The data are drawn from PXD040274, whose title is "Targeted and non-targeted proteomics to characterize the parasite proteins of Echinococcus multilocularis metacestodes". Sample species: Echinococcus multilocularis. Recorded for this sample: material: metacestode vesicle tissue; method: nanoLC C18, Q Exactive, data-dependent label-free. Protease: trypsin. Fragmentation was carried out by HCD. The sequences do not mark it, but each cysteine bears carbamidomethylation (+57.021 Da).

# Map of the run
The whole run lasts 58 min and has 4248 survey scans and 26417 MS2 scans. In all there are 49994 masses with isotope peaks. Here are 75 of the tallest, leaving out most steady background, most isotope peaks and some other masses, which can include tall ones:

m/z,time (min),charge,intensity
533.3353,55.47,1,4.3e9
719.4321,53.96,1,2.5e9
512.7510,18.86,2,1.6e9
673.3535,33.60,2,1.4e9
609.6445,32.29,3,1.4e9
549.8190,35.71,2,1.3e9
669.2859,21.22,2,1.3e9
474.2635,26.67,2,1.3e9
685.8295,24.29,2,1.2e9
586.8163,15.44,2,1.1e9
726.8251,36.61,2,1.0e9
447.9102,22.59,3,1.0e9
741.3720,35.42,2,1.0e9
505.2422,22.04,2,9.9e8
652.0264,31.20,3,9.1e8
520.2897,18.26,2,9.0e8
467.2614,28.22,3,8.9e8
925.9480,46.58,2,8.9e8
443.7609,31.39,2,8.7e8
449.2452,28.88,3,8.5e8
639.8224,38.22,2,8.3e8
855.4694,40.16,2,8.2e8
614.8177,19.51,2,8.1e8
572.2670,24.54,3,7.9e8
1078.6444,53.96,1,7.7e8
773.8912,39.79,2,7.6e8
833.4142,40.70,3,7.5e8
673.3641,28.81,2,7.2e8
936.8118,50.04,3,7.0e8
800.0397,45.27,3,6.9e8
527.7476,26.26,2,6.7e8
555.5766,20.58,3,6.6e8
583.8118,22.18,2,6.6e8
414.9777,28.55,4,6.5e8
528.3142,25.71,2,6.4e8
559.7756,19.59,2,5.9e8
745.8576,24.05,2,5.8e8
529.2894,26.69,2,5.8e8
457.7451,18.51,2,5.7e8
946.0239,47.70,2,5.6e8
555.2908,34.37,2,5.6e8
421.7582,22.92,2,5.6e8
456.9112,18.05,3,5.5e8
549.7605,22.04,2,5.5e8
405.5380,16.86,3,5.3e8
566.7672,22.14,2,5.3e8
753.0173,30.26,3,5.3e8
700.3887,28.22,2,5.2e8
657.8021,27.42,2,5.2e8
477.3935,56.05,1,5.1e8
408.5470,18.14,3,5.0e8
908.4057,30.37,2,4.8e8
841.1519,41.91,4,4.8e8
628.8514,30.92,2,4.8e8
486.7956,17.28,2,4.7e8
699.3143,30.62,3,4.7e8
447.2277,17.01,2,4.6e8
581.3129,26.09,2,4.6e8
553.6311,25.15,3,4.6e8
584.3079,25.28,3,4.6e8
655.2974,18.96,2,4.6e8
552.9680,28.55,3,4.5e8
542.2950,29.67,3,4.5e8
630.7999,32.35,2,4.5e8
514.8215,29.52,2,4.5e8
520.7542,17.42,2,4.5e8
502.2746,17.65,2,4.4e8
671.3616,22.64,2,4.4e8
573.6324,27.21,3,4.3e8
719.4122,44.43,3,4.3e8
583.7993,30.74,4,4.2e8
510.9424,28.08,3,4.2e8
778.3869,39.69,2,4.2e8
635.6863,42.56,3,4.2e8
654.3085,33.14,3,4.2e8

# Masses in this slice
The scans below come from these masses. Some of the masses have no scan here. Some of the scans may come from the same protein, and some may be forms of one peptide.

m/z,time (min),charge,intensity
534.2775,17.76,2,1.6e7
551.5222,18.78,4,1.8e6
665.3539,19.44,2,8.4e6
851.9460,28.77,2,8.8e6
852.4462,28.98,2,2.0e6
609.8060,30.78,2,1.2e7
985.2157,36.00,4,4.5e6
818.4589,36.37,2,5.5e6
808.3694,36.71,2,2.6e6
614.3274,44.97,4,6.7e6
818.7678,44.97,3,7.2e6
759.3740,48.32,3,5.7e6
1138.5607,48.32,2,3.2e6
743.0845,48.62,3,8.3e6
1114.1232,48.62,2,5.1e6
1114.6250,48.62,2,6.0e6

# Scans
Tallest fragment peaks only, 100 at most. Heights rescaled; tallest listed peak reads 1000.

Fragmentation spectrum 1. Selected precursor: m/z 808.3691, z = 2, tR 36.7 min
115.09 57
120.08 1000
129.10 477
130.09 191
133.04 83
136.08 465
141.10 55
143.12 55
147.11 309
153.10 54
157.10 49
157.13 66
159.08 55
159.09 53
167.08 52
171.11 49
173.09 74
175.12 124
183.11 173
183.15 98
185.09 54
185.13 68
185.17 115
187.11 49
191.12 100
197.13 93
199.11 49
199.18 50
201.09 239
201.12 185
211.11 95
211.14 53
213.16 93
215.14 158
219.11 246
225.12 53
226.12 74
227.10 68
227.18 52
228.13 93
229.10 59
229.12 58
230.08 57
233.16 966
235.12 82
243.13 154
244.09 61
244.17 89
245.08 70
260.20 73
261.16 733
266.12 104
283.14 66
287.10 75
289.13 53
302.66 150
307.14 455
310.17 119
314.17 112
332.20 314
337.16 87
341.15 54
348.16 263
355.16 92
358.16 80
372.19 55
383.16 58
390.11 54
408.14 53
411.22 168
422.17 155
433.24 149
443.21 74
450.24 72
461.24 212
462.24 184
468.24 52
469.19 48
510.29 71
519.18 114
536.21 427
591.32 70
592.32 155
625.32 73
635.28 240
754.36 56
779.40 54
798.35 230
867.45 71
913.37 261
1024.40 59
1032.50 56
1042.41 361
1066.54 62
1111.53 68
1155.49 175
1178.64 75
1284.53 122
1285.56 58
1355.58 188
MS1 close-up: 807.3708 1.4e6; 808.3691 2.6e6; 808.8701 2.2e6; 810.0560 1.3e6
Sequence: IFAEIEDYVNDCK (99%)
From: Transmembrane gtpase mfn mitofusin 1 fzo (EmuJ_000203900, A0A087W143)
Labelled peaks:
120.08	F immonium
129.10	y1-H2O
130.09	y1-NH3
133.04	C(cam) immonium
136.08	Y immonium
147.11	y1
173.09	internal AE-CO
191.12	internal FA-CO
201.09	internal AE
215.14	internal EI-CO
219.11	internal FA
225.12	internal EI-H2O
230.08	internal ND
233.16	a2
243.13	internal EI
245.08	internal ED
261.16	b2
289.13	y2-H2O
307.14	y2
314.17	internal AEI
332.20	b3
348.16	internal FAE
358.16	internal IED
390.11	internal NDC
408.14	internal EDY
422.17	y3
433.24	a4
443.21	internal AEIE
461.24	b4
519.18	y4-NH3
536.21	y4
635.28	y5
798.35	y6
913.37	y7
1024.40	y8-H2O
1042.41	y8
1155.49	y9
1284.53	y10
1355.58	y11

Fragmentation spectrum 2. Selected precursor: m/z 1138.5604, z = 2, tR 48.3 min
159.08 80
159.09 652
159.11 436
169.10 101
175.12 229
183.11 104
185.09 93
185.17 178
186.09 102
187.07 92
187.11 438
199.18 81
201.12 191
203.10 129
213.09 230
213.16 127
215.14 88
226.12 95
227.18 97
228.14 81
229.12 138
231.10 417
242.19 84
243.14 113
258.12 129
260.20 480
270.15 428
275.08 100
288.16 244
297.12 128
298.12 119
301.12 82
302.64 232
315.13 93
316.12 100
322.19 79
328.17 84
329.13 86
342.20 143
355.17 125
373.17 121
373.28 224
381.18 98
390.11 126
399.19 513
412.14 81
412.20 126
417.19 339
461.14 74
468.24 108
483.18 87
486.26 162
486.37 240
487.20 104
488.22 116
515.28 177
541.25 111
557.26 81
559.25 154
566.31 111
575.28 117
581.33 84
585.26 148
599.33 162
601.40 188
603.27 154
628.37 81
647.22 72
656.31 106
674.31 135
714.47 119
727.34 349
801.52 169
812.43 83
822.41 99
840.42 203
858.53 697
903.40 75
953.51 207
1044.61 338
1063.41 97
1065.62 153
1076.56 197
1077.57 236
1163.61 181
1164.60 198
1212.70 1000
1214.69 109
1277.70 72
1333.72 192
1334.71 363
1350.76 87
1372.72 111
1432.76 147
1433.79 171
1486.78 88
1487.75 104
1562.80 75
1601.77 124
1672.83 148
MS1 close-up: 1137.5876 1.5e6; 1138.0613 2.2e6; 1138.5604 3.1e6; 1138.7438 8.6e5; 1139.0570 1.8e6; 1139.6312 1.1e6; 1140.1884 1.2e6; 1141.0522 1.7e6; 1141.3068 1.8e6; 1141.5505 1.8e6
Sequence: SVTEWADNCPAWGSLDLILK as its M+1 isotope (99%)
From: Nuclear protein localization protein 4 (EmuJ_001148600, A0A068YNU7)
Labelled peaks:
159.08	internal AD-CO
159.09	W immonium
159.11	a2
169.10	b2-H2O
183.11	internal VT-H2O
187.07	internal AD
187.11	b2
199.18	internal LI-CO
201.12	internal VT
203.10	internal TE-CO
213.09	internal TE-H2O
227.18	internal LI
229.12	internal LD
231.10	internal TE
242.19	y2-H2O
258.12	internal WA
260.20	y2
270.15	b3-H2O
275.08	internal NC
288.16	b3
301.12	internal ADN
329.13	internal CPA
342.20	internal LDL
373.28	y3
390.11	internal DNC
399.19	b4-H2O
412.20	internal PAWG
461.14	internal ADNC
486.37	y4
487.20	internal WADN
488.22	internal TEWA
585.26	b5-H2O
601.40	y5
603.27	b5
656.31	b6-H2O
674.31	b6
714.47	y6
801.52	y7
858.53	y8
903.40	b8
1044.61	y9
1063.41	b9
1212.70	y11
1372.72	y12
1486.78	y13
1601.77	y14
1672.83	y15

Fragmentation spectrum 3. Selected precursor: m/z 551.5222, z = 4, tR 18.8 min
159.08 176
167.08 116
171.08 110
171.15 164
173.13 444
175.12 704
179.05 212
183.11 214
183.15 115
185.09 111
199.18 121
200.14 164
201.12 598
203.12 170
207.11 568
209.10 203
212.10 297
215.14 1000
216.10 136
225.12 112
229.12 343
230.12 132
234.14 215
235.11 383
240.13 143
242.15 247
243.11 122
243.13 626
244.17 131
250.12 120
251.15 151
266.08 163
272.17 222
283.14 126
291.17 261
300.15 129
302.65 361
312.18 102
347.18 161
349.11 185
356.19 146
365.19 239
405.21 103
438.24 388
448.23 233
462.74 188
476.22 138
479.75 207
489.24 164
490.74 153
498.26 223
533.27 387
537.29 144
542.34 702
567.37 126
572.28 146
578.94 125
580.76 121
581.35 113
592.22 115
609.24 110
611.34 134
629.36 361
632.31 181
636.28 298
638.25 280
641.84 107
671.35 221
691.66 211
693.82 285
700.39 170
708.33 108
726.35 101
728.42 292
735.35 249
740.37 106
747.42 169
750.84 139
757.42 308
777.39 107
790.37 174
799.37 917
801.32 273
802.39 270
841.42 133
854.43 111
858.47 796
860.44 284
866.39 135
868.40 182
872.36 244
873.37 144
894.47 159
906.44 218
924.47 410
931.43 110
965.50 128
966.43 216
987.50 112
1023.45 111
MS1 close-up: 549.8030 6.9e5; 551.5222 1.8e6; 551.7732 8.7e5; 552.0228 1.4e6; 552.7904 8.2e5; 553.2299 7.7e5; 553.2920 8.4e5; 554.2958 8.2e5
Sequence: LQNLHPNPSRDSPDGHFGSK (99%)
From: Nuclear protein localization protein 4 (EmuJ_001148600, A0A068YNU7)
Labelled peaks:
225.12	b2-NH3
234.14	y2
242.15	b2
291.17	y3
356.19	b3
438.24	y4
578.94	y16³⁺
632.31	y6
693.82	y13²⁺
750.84	y14²⁺
790.37	y15-H2O²⁺
799.37	y15²⁺
931.43	y9

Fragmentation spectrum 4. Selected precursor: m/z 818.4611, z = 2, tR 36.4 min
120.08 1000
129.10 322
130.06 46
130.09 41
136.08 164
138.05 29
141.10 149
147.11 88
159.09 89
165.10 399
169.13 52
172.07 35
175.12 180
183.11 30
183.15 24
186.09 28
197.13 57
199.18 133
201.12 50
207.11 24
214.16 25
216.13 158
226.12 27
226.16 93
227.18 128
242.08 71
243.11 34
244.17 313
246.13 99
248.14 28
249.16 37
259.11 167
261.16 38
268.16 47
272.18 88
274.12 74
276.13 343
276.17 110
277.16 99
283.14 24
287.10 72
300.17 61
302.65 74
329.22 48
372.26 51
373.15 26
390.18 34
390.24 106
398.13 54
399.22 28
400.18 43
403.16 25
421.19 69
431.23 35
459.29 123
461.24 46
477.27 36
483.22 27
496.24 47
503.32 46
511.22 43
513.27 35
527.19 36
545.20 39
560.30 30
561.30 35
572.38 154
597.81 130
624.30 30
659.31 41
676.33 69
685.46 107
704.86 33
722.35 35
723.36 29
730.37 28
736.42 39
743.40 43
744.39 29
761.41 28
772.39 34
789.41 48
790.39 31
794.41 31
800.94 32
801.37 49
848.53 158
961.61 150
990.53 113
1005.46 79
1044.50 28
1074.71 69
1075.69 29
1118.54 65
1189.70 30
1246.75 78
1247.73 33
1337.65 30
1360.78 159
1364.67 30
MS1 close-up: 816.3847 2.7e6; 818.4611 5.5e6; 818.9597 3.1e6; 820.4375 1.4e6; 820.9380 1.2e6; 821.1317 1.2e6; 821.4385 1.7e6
Sequence: FQNGDILYIISKPK (99%)
From: Nuclear protein localization protein 4 (EmuJ_001148600, A0A068YNU7)
Labelled peaks:
120.08	F immonium
129.10	y1-H2O
130.09	y1-NH3
136.08	Y immonium
147.11	y1
172.07	internal NG
183.11	internal IS-H2O
199.18	internal IL-CO
201.12	internal IS
216.13	internal SK
226.16	y2-H2O
227.18	internal IL
243.11	internal QN
244.17	y2
248.14	a2
259.11	b2-NH3
276.13	b2
287.10	internal NGD
329.22	internal ISK
372.26	y3
373.15	b3-NH3
390.18	b3
390.24	internal ILY
400.18	internal NGDI
459.29	y4
477.27	internal YIIS
503.32	internal ILYI
545.20	b5-NH3
572.38	y5
685.46	y6
736.42	y13-NH3²⁺
848.53	y7
961.61	y8
1074.71	y9
1189.70	y10
1246.75	y11
1360.78	y12

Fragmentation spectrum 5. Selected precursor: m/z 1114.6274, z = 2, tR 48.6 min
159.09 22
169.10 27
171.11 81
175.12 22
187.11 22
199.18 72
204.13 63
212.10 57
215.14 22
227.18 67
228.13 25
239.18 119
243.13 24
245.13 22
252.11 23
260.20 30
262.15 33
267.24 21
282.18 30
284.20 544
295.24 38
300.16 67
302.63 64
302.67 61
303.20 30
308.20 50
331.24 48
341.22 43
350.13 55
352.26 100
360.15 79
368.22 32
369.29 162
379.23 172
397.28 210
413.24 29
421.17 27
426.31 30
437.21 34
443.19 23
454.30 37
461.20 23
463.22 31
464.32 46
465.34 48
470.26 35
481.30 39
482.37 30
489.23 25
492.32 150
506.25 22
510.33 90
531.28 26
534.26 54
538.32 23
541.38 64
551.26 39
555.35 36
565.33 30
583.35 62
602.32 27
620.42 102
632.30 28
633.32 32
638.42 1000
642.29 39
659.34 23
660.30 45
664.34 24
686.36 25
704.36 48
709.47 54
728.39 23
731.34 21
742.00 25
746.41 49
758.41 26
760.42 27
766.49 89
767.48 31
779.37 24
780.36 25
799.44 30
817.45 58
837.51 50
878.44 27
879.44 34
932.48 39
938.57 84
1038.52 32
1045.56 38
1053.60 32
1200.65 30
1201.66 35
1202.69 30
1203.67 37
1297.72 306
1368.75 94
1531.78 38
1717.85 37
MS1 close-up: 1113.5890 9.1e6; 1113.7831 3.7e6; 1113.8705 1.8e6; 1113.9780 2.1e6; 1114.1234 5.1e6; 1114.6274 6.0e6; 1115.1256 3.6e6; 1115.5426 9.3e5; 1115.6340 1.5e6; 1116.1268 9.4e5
Sequence: IGLLLGEYAPFDTAGAPPLAIK as its M+1 isotope (99%)
From: Nuclear protein localization protein 4 (EmuJ_001148600, A0A068YNU7)
Labelled peaks:
169.10	internal AP
171.11	b2
199.18	internal LL-CO
227.18	internal LL
245.13	internal PF
260.20	y2
282.18	internal PLA
284.20	b3
300.16	internal LGE
308.20	internal PPL
331.24	y3
350.13	internal GEY
360.15	internal PFD
369.29	a4
379.23	internal APPL
397.28	b4
413.24	internal LLGE
421.17	internal GEYA
426.31	y4-H2O
461.20	internal EYAP
463.22	internal LGEY
492.32	internal PPLAI
541.38	y5
638.42	y6
709.47	y7
766.49	y8
837.51	y9
938.57	y10
1053.60	y11
1200.65	y12
1201.66	y12 iso1
1297.72	y13
1368.75	y14
1717.85	y17

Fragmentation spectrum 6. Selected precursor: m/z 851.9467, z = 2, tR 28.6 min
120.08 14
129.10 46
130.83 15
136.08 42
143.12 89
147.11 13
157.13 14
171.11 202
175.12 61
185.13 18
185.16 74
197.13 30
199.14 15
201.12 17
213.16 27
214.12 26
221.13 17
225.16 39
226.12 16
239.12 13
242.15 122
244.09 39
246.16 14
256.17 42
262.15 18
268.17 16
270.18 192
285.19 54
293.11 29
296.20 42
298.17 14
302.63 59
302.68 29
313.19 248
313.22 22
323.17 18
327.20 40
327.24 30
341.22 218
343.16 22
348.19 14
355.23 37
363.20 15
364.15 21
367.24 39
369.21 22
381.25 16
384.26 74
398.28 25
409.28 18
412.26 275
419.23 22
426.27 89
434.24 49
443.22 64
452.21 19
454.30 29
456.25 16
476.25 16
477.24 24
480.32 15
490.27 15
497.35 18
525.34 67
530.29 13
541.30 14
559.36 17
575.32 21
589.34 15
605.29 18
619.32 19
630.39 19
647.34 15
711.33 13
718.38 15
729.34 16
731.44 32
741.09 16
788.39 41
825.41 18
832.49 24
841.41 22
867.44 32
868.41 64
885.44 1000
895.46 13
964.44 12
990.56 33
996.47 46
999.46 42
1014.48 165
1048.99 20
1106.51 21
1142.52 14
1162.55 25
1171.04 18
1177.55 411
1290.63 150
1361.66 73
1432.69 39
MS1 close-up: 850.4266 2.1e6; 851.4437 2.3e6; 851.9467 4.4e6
Sequence: AVVAAIYEPPQEATSR as its M+1 isotope (99%)
From: Nuclear protein localization protein 4 (EmuJ_001148600, A0A068YNU7)
Labelled peaks:
136.08	Y immonium
143.12	a2
157.13	internal AI-CO
171.11	b2
175.12	y1
185.13	internal AI
199.14	internal VV
226.12	internal PQ
242.15	internal VAA
256.17	internal AAI
262.15	y2
270.18	b3
293.11	internal YE
313.22	a4
323.17	internal PPQ
341.22	b4
348.19	internal AIY
355.23	internal VAAI
363.20	y3
384.26	a5
412.26	b5
419.23	internal AAIY
434.24	y4
443.22	y8²⁺
452.21	internal EPPQ
497.35	a6
525.34	b6
788.39	y7
867.44	y8-H2O
868.41	y8-NH3
885.44	y8
996.47	y9-H2O
1014.48	y9
1177.55	y10
1290.63	y11
1361.66	y12
1432.69	y13

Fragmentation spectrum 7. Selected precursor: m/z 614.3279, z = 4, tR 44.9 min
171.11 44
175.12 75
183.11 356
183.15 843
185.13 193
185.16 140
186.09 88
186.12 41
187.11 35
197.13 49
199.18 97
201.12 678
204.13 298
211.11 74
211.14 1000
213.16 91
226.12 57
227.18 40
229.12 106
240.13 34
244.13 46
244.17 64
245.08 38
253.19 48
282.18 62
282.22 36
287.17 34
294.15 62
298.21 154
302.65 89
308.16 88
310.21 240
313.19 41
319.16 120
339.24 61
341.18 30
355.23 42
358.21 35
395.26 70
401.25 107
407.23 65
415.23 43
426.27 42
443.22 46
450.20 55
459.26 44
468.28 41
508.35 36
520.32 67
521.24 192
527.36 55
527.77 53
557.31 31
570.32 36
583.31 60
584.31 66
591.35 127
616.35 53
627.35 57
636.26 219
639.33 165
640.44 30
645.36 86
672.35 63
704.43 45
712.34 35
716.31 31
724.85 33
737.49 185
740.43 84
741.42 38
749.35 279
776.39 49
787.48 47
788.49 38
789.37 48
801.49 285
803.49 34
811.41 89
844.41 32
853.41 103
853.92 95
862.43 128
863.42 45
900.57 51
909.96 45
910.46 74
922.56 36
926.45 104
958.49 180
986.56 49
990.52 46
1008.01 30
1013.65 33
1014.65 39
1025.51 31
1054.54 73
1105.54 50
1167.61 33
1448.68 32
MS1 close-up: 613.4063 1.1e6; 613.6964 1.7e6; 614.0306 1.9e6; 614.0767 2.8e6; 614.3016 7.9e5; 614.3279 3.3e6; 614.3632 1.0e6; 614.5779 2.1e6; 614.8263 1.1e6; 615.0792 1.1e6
Sequence: EVPLVPLKEDEVDKIIDAMDGK as its M+1 isotope (99%)
From: Nuclear protein localization protein 4 (EmuJ_001148600, A0A068YNU7)
Labelled peaks:
186.12	y2-H2O
187.11	y2-NH3
201.12	a2
204.13	y2
211.11	b2-H2O
229.12	b2
308.16	b3-H2O
310.21	internal VPL
319.16	y3
339.24	internal PLK
450.20	y4
468.28	internal PLKE
520.32	b5-H2O
521.24	y5
583.31	internal PLKED
584.31	internal PLKED iso1
636.26	y6
639.33	y17³⁺
672.35	y18³⁺
712.34	internal PLKEDE
724.85	y13²⁺
749.35	y7
789.37	y14²⁺
844.41	y8-H2O
853.41	y15²⁺
862.43	y8
909.96	y16²⁺
910.46	y16²⁺ iso1
958.49	y17²⁺
990.52	y9
1008.01	y18²⁺
1105.54	y10
1448.68	y13

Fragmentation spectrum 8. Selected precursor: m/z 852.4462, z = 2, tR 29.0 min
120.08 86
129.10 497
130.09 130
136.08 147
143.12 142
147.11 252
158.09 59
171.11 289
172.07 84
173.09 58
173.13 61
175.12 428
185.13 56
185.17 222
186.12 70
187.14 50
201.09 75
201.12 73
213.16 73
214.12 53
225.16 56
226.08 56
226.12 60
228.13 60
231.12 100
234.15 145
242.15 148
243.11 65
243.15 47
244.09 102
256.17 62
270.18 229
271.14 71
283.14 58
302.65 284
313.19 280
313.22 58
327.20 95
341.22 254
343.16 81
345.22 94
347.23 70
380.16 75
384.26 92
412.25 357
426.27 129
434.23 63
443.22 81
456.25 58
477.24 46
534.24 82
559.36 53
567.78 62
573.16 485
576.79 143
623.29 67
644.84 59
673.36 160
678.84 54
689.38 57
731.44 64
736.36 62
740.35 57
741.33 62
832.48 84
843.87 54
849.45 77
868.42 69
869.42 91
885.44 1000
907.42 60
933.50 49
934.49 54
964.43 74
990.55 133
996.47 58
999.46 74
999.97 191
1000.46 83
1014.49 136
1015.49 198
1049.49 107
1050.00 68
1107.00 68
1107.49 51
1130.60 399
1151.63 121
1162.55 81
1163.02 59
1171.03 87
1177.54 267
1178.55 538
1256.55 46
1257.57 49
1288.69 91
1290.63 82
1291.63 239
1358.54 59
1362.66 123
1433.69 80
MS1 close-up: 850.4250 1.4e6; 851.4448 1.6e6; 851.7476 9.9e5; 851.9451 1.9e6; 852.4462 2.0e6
Sequence: AVVAAIYEPPQEATSR as its M+2 isotope (99%)
From: Nuclear protein localization protein 4 (EmuJ_001148600, A0A068YNU7)
Labelled peaks:
136.08	Y immonium
143.12	a2
158.09	y1-NH3
171.11	b2
175.12	y1
242.15	internal VAA
256.17	internal AAI
270.18	b3
313.22	a4
341.22	b4
384.26	a5
412.25	b5
434.23	y4
443.22	y8²⁺
868.42	y8-NH3
869.42	y8-NH3 iso1
885.44	y8
996.47	y9-H2O
1014.49	y9
1015.49	y9 iso1
1177.54	y10
1178.55	y10 iso1
1290.63	y11
1291.63	y11 iso1

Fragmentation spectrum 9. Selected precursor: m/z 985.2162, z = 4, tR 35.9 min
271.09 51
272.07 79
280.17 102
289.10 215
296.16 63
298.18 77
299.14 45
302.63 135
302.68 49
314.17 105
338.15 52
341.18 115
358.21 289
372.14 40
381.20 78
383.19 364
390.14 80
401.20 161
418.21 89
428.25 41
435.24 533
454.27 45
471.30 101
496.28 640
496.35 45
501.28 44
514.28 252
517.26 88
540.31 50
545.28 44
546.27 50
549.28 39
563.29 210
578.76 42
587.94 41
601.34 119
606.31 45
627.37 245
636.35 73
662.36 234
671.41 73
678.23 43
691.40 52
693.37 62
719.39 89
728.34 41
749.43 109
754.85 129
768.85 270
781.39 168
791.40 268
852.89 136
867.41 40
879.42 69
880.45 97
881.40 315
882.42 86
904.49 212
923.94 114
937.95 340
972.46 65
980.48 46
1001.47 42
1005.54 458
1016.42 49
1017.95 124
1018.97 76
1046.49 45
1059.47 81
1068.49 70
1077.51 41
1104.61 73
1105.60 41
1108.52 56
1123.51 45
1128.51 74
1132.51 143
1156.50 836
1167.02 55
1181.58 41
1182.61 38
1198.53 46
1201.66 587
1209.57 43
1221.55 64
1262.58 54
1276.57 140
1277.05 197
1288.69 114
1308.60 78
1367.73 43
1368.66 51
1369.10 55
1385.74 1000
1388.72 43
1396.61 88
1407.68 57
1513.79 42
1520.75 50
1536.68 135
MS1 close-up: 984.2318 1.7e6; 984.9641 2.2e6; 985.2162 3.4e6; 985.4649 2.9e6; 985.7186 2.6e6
Sequence: CSLRPGCTSHPPWPAGICTQCQPSPVTLEVQPYR as its M+1 isotope (95%)
From: Nuclear protein localization protein 4 (EmuJ_001148600, A0A068YNU7)
Labelled peaks:
280.17	internal PVT-H2O
289.10	internal QC
298.18	internal PVT
372.14	internal CTQ-H2O
390.14	internal CTQ
418.21	y3-NH3
435.24	y3
517.26	b4
540.31	internal PVTLE
545.28	y4-H2O
546.27	y4-NH3
549.28	internal PPWPA
563.29	y4
578.76	b10²⁺
587.94	b16³⁺
601.34	y10²⁺
662.36	y5
693.37	y12²⁺
768.85	b13²⁺
791.40	y6
852.89	b15²⁺
881.40	b16²⁺
904.49	y7
937.95	b17²⁺
1005.54	y8
1017.95	b18²⁺
1059.47	b19-H2O²⁺
1068.49	b19²⁺
1104.61	y9
1108.52	y29³⁺
1123.51	b20-H2O²⁺
1128.51	a10
1132.51	b20²⁺
1156.50	b10
1201.66	y10
1276.57	b22²⁺
1288.69	y11
1367.73	y12-H2O
1385.74	y12
1513.79	y13
1536.68	b13

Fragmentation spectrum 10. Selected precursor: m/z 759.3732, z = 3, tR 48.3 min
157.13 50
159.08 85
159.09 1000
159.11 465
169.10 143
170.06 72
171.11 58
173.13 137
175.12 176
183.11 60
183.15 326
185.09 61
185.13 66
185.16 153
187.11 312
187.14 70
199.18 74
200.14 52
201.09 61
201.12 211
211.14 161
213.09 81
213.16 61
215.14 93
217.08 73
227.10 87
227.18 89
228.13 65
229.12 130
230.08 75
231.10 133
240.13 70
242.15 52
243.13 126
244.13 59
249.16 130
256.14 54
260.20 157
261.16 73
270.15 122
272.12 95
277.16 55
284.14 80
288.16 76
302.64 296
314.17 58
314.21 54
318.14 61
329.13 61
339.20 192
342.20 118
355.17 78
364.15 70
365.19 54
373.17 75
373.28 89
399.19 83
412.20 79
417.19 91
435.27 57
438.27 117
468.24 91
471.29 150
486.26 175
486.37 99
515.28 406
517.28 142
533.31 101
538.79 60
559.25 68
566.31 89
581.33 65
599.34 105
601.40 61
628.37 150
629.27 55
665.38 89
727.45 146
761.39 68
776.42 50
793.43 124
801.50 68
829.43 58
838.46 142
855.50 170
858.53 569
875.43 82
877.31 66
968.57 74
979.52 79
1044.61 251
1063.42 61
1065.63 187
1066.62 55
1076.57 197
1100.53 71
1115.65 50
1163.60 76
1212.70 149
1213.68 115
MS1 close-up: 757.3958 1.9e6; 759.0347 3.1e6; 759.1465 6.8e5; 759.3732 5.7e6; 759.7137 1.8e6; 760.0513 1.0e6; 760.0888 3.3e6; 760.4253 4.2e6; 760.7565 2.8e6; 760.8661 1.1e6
Sequence: SVTEWADNCPAWGSLDLILK as its M+1 isotope (98%)
From: Nuclear protein localization protein 4 (EmuJ_001148600, A0A068YNU7)
Labelled peaks:
159.09	W immonium
159.11	a2
169.10	b2-H2O
187.11	b2
187.14	y3²⁺
260.20	y2
270.15	b3-H2O
288.16	b3
329.13	internal CPA
342.20	internal LDL
355.17	internal PAW
373.17	internal GSLD
373.28	y3
399.19	b4-H2O
412.20	internal PAWG
486.37	y4
601.40	y5
801.50	y7
858.53	y8
1044.61	y9
1063.42	b9
1115.65	y10
1212.70	y11

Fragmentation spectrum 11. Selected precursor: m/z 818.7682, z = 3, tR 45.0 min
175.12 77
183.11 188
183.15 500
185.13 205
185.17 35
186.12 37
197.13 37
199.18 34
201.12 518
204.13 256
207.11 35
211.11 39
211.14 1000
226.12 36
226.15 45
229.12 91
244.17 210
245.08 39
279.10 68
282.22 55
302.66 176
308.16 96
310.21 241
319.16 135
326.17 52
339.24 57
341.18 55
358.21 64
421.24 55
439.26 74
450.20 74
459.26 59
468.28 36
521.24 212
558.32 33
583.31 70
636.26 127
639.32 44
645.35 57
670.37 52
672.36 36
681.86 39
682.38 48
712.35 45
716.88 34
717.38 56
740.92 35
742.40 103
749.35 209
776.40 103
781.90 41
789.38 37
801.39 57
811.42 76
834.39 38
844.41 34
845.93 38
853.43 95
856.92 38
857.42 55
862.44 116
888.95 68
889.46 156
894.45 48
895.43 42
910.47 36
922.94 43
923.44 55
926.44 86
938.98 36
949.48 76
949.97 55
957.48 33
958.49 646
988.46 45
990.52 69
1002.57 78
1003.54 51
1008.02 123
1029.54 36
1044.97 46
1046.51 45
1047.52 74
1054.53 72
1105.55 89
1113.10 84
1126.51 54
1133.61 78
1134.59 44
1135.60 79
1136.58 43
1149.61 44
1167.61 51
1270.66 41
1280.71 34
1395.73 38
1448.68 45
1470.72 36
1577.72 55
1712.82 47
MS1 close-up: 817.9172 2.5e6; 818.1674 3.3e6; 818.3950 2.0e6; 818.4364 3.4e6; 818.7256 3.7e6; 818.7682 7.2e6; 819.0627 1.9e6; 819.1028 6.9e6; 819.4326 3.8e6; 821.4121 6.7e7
Sequence: EVPLVPLKEDEVDKIIDAMDGK as its M+1 isotope (99%)
From: Nuclear protein localization protein 4 (EmuJ_001148600, A0A068YNU7)
Labelled peaks:
186.12	y2-H2O
201.12	a2
204.13	y2
211.11	b2-H2O
229.12	b2
308.16	b3-H2O
310.21	internal VPL
319.16	y3
326.17	b3
339.24	internal PLK
421.24	b4-H2O
439.26	b4
450.20	y4
468.28	internal PLKE
521.24	y5
583.31	internal PLKED
636.26	y6
712.35	internal PLKEDE
742.40	y20³⁺
749.35	y7
789.38	y14²⁺
844.41	y8-H2O
853.43	y15²⁺
862.44	y8
949.48	y17-H2O²⁺
949.97	y17-NH3²⁺
958.49	y17²⁺
990.52	y9
1008.02	y18²⁺
1105.55	y10
1113.10	y20²⁺
1448.68	y13
1577.72	y14

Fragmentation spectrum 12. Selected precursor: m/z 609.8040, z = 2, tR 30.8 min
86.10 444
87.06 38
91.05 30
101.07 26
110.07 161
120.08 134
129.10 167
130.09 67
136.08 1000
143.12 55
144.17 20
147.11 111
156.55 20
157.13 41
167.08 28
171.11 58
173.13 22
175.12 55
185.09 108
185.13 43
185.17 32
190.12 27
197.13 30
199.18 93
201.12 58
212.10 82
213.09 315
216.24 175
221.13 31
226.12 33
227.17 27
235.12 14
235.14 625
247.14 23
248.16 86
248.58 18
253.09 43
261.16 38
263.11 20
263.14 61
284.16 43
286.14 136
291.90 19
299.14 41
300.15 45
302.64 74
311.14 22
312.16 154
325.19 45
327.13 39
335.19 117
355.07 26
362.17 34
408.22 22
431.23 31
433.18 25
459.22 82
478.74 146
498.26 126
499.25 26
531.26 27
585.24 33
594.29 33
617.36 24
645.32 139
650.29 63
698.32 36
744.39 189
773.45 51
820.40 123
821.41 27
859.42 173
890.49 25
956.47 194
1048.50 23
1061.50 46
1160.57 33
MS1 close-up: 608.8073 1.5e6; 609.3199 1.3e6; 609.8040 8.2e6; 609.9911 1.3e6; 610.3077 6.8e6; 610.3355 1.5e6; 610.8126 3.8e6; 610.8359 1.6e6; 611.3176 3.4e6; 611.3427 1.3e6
Sequence: YVPDVFYSTK (99%)
From: Nuclear protein localization protein 4 (EmuJ_001148600, A0A068YNU7)
Labelled peaks:
120.08	F immonium
129.10	y1-H2O
130.09	y1-NH3
136.08	Y immonium
147.11	y1
185.09	internal PD-CO
197.13	internal VP
213.09	internal PD
235.14	a2
247.14	internal VF
248.16	y2
263.14	b2
311.14	internal FY
312.16	internal VPD
335.19	y3
362.17	internal DVF
459.22	internal PDVF
478.74	y8²⁺
498.26	y4
645.32	y5
744.39	y6
859.42	y7
956.47	y8

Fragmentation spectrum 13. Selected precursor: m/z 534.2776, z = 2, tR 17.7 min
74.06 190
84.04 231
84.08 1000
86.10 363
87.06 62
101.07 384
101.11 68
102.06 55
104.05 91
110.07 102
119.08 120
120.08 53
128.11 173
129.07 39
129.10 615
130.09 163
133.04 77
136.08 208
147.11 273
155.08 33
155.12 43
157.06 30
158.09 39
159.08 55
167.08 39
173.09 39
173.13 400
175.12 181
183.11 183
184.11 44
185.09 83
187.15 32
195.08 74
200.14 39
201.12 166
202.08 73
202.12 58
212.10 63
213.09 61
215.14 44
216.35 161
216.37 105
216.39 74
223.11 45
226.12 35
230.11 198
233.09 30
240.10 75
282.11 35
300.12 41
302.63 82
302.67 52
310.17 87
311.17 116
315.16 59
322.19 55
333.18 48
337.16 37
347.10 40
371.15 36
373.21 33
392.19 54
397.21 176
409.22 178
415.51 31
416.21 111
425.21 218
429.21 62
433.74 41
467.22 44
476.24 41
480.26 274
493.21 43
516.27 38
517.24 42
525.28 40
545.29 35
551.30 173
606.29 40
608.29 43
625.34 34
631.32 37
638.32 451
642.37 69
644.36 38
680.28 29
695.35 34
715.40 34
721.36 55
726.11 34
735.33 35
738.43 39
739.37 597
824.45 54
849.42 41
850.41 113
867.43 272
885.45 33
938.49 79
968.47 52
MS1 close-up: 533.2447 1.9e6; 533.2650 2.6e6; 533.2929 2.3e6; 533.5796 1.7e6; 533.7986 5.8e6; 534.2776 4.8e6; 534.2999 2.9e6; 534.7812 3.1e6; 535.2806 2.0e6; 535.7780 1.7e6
Sequence: VTQTSAASFR (99%)
From: Nuclear protein localization protein 4 (EmuJ_001148600, A0A068YNU7)
Labelled peaks:
74.06	T immonium
84.04	Q-NH3 immonium
101.07	Q immonium
120.08	F immonium
158.09	y1-NH3
173.13	a2
175.12	y1
183.11	b2-H2O
201.12	b2
212.10	internal SAA-H2O
230.11	internal SAA
311.17	b3-H2O
322.19	y2
392.19	y3-NH3
409.22	y3
425.21	y8-H2O²⁺
480.26	y4
551.30	y5
638.32	y6
721.36	y7-H2O
739.37	y7
849.42	y8-H2O
850.41	y8-NH3
867.43	y8
968.47	y9

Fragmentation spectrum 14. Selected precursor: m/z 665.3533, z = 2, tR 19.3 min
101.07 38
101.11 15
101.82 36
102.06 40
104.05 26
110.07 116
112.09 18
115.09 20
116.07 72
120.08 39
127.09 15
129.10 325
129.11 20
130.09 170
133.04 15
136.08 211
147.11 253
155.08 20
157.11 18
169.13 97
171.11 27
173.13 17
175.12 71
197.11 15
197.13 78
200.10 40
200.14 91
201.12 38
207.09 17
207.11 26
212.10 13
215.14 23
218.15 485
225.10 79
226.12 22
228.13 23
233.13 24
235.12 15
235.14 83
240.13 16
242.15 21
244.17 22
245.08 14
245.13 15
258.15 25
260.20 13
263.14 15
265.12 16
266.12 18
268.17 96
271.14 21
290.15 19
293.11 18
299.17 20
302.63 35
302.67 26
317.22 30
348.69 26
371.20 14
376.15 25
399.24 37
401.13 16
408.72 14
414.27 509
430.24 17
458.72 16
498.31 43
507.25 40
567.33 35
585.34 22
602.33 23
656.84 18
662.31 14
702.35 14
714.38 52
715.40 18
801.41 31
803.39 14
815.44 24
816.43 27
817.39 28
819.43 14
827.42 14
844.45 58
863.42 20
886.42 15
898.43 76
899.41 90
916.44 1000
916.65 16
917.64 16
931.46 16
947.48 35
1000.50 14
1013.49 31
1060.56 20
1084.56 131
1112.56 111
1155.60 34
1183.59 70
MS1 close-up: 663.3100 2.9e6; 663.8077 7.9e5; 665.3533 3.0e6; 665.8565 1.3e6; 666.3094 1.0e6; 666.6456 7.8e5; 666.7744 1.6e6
Sequence: RLEVSESDPVAK (99%)
From: Nuclear protein localization protein 4 (EmuJ_001148600, A0A068YNU7)
Labelled peaks:
101.11	K immonium
102.06	E immonium
112.09	R-NH3 immonium
129.10	y1-H2O
129.11	a1
130.09	y1-NH3
147.11	y1
169.13	internal PV-CO
171.11	internal VA
197.13	internal PV
200.14	y2-H2O
201.12	y2-NH3
218.15	y2
268.17	internal PVA
317.22	y3
348.69	b6-H2O²⁺
399.24	b3
414.27	y4
458.72	b8²⁺
498.31	b4
507.25	b9²⁺
567.33	b5-H2O
585.34	b5
656.84	parent-NH3²⁺
714.38	b6
801.41	b7
898.43	b8-H2O
899.41	b8-NH3
916.44	b8
1013.49	b9
1084.56	a10
1112.56	b10
1155.60	y11-H2O
1183.59	b11

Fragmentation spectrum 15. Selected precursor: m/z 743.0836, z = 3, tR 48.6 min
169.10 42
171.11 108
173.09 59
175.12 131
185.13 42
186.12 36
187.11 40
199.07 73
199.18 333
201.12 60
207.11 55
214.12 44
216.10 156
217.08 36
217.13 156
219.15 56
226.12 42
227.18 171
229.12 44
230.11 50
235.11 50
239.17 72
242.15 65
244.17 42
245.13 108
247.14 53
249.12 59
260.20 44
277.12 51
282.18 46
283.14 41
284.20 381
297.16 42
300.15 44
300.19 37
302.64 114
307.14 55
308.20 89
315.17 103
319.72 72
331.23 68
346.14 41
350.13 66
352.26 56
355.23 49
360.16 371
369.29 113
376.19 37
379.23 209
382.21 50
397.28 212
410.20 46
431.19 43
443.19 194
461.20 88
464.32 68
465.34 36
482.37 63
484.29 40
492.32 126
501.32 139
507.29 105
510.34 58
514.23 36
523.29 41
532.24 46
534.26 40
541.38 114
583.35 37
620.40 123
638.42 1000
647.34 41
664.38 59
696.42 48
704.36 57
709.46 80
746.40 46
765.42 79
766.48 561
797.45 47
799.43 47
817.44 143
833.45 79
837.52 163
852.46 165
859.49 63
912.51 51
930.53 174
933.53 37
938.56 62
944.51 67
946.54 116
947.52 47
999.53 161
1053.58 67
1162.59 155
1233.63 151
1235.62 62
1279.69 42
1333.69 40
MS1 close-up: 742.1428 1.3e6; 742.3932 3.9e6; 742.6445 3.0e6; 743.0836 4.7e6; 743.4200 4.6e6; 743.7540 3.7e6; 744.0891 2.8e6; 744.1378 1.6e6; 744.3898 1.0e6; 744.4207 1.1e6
Sequence: IGLLLGEYAPFDTAGAPPLAIK (99%)
From: Nuclear protein localization protein 4 (EmuJ_001148600, A0A068YNU7)
Labelled peaks:
171.11	b2
226.12	internal GAP
230.11	internal TAG
260.20	y2
282.18	internal PLA
284.20	b3
297.16	internal AGAP
300.15	internal LGE
308.20	internal PPL
319.72	y6²⁺
331.23	y3
350.13	internal GEY
355.23	y7²⁺
360.16	internal PFD
369.29	a4
379.23	internal APPL
397.28	b4
431.19	internal APFD
461.20	internal EYAP
492.32	internal PPLAI
532.24	internal PFDTA
541.38	y5
638.42	y6
696.42	b7
709.46	y7
766.48	y8
837.52	y9
859.49	b8
930.53	b9
938.56	y10
1053.58	y11
1279.69	y13-H2O

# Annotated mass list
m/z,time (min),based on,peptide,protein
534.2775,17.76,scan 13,VTQTSAASFR,Nuclear protein localization protein 4 (A0A068YNU7)
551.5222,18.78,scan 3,LQNLHPNPSRDSPDGHFGSK,Nuclear protein localization protein 4 (A0A068YNU7)
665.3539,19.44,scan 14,RLEVSESDPVAK,Nuclear protein localization protein 4 (A0A068YNU7)
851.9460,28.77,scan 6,AVVAAIYEPPQEATSR as its M+1 isotope,Nuclear protein localization protein 4 (A0A068YNU7)
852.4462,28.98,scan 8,AVVAAIYEPPQEATSR as its M+2 isotope,Nuclear protein localization protein 4 (A0A068YNU7)
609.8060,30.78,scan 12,YVPDVFYSTK,Nuclear protein localization protein 4 (A0A068YNU7)
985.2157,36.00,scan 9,CSLRPGCTSHPPWPAGICTQCQPSPVTLEVQPYR as its M+1 isotope,Nuclear protein localization protein 4 (A0A068YNU7)
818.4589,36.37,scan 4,FQNGDILYIISKPK,Nuclear protein localization protein 4 (A0A068YNU7)
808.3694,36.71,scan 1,IFAEIEDYVNDCK,Transmembrane gtpase mfn mitofusin 1 fzo (A0A087W143)
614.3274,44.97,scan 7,EVPLVPLKEDEVDKIIDAMDGK as its M+1 isotope,Nuclear protein localization protein 4 (A0A068YNU7)
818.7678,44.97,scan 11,EVPLVPLKEDEVDKIIDAMDGK as its M+1 isotope,Nuclear protein localization protein 4 (A0A068YNU7)
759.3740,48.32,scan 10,SVTEWADNCPAWGSLDLILK as its M+1 isotope,Nuclear protein localization protein 4 (A0A068YNU7)
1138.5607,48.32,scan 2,SVTEWADNCPAWGSLDLILK as its M+1 isotope,Nuclear protein localization protein 4 (A0A068YNU7)
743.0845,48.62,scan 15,IGLLLGEYAPFDTAGAPPLAIK,Nuclear protein localization protein 4 (A0A068YNU7)
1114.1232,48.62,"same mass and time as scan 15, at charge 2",IGLLLGEYAPFDTAGAPPLAIK,Nuclear protein localization protein 4 (A0A068YNU7)
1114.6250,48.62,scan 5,IGLLLGEYAPFDTAGAPPLAIK as its M+1 isotope,Nuclear protein localization protein 4 (A0A068YNU7)

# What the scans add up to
- Scans 2, 3, 4, 5, 6, 7, 8, 9, 10, 11, 12, 13, 14 and 15: 10 peptides of Nuclear protein localization protein 4 (EmuJ_001148600, A0A068YNU7). These scans cover residues 13-24, 66-79, 96-117, 184-217, 245-282, 349-368, 422-431, 548-567 and 593-602 of its 659 residues.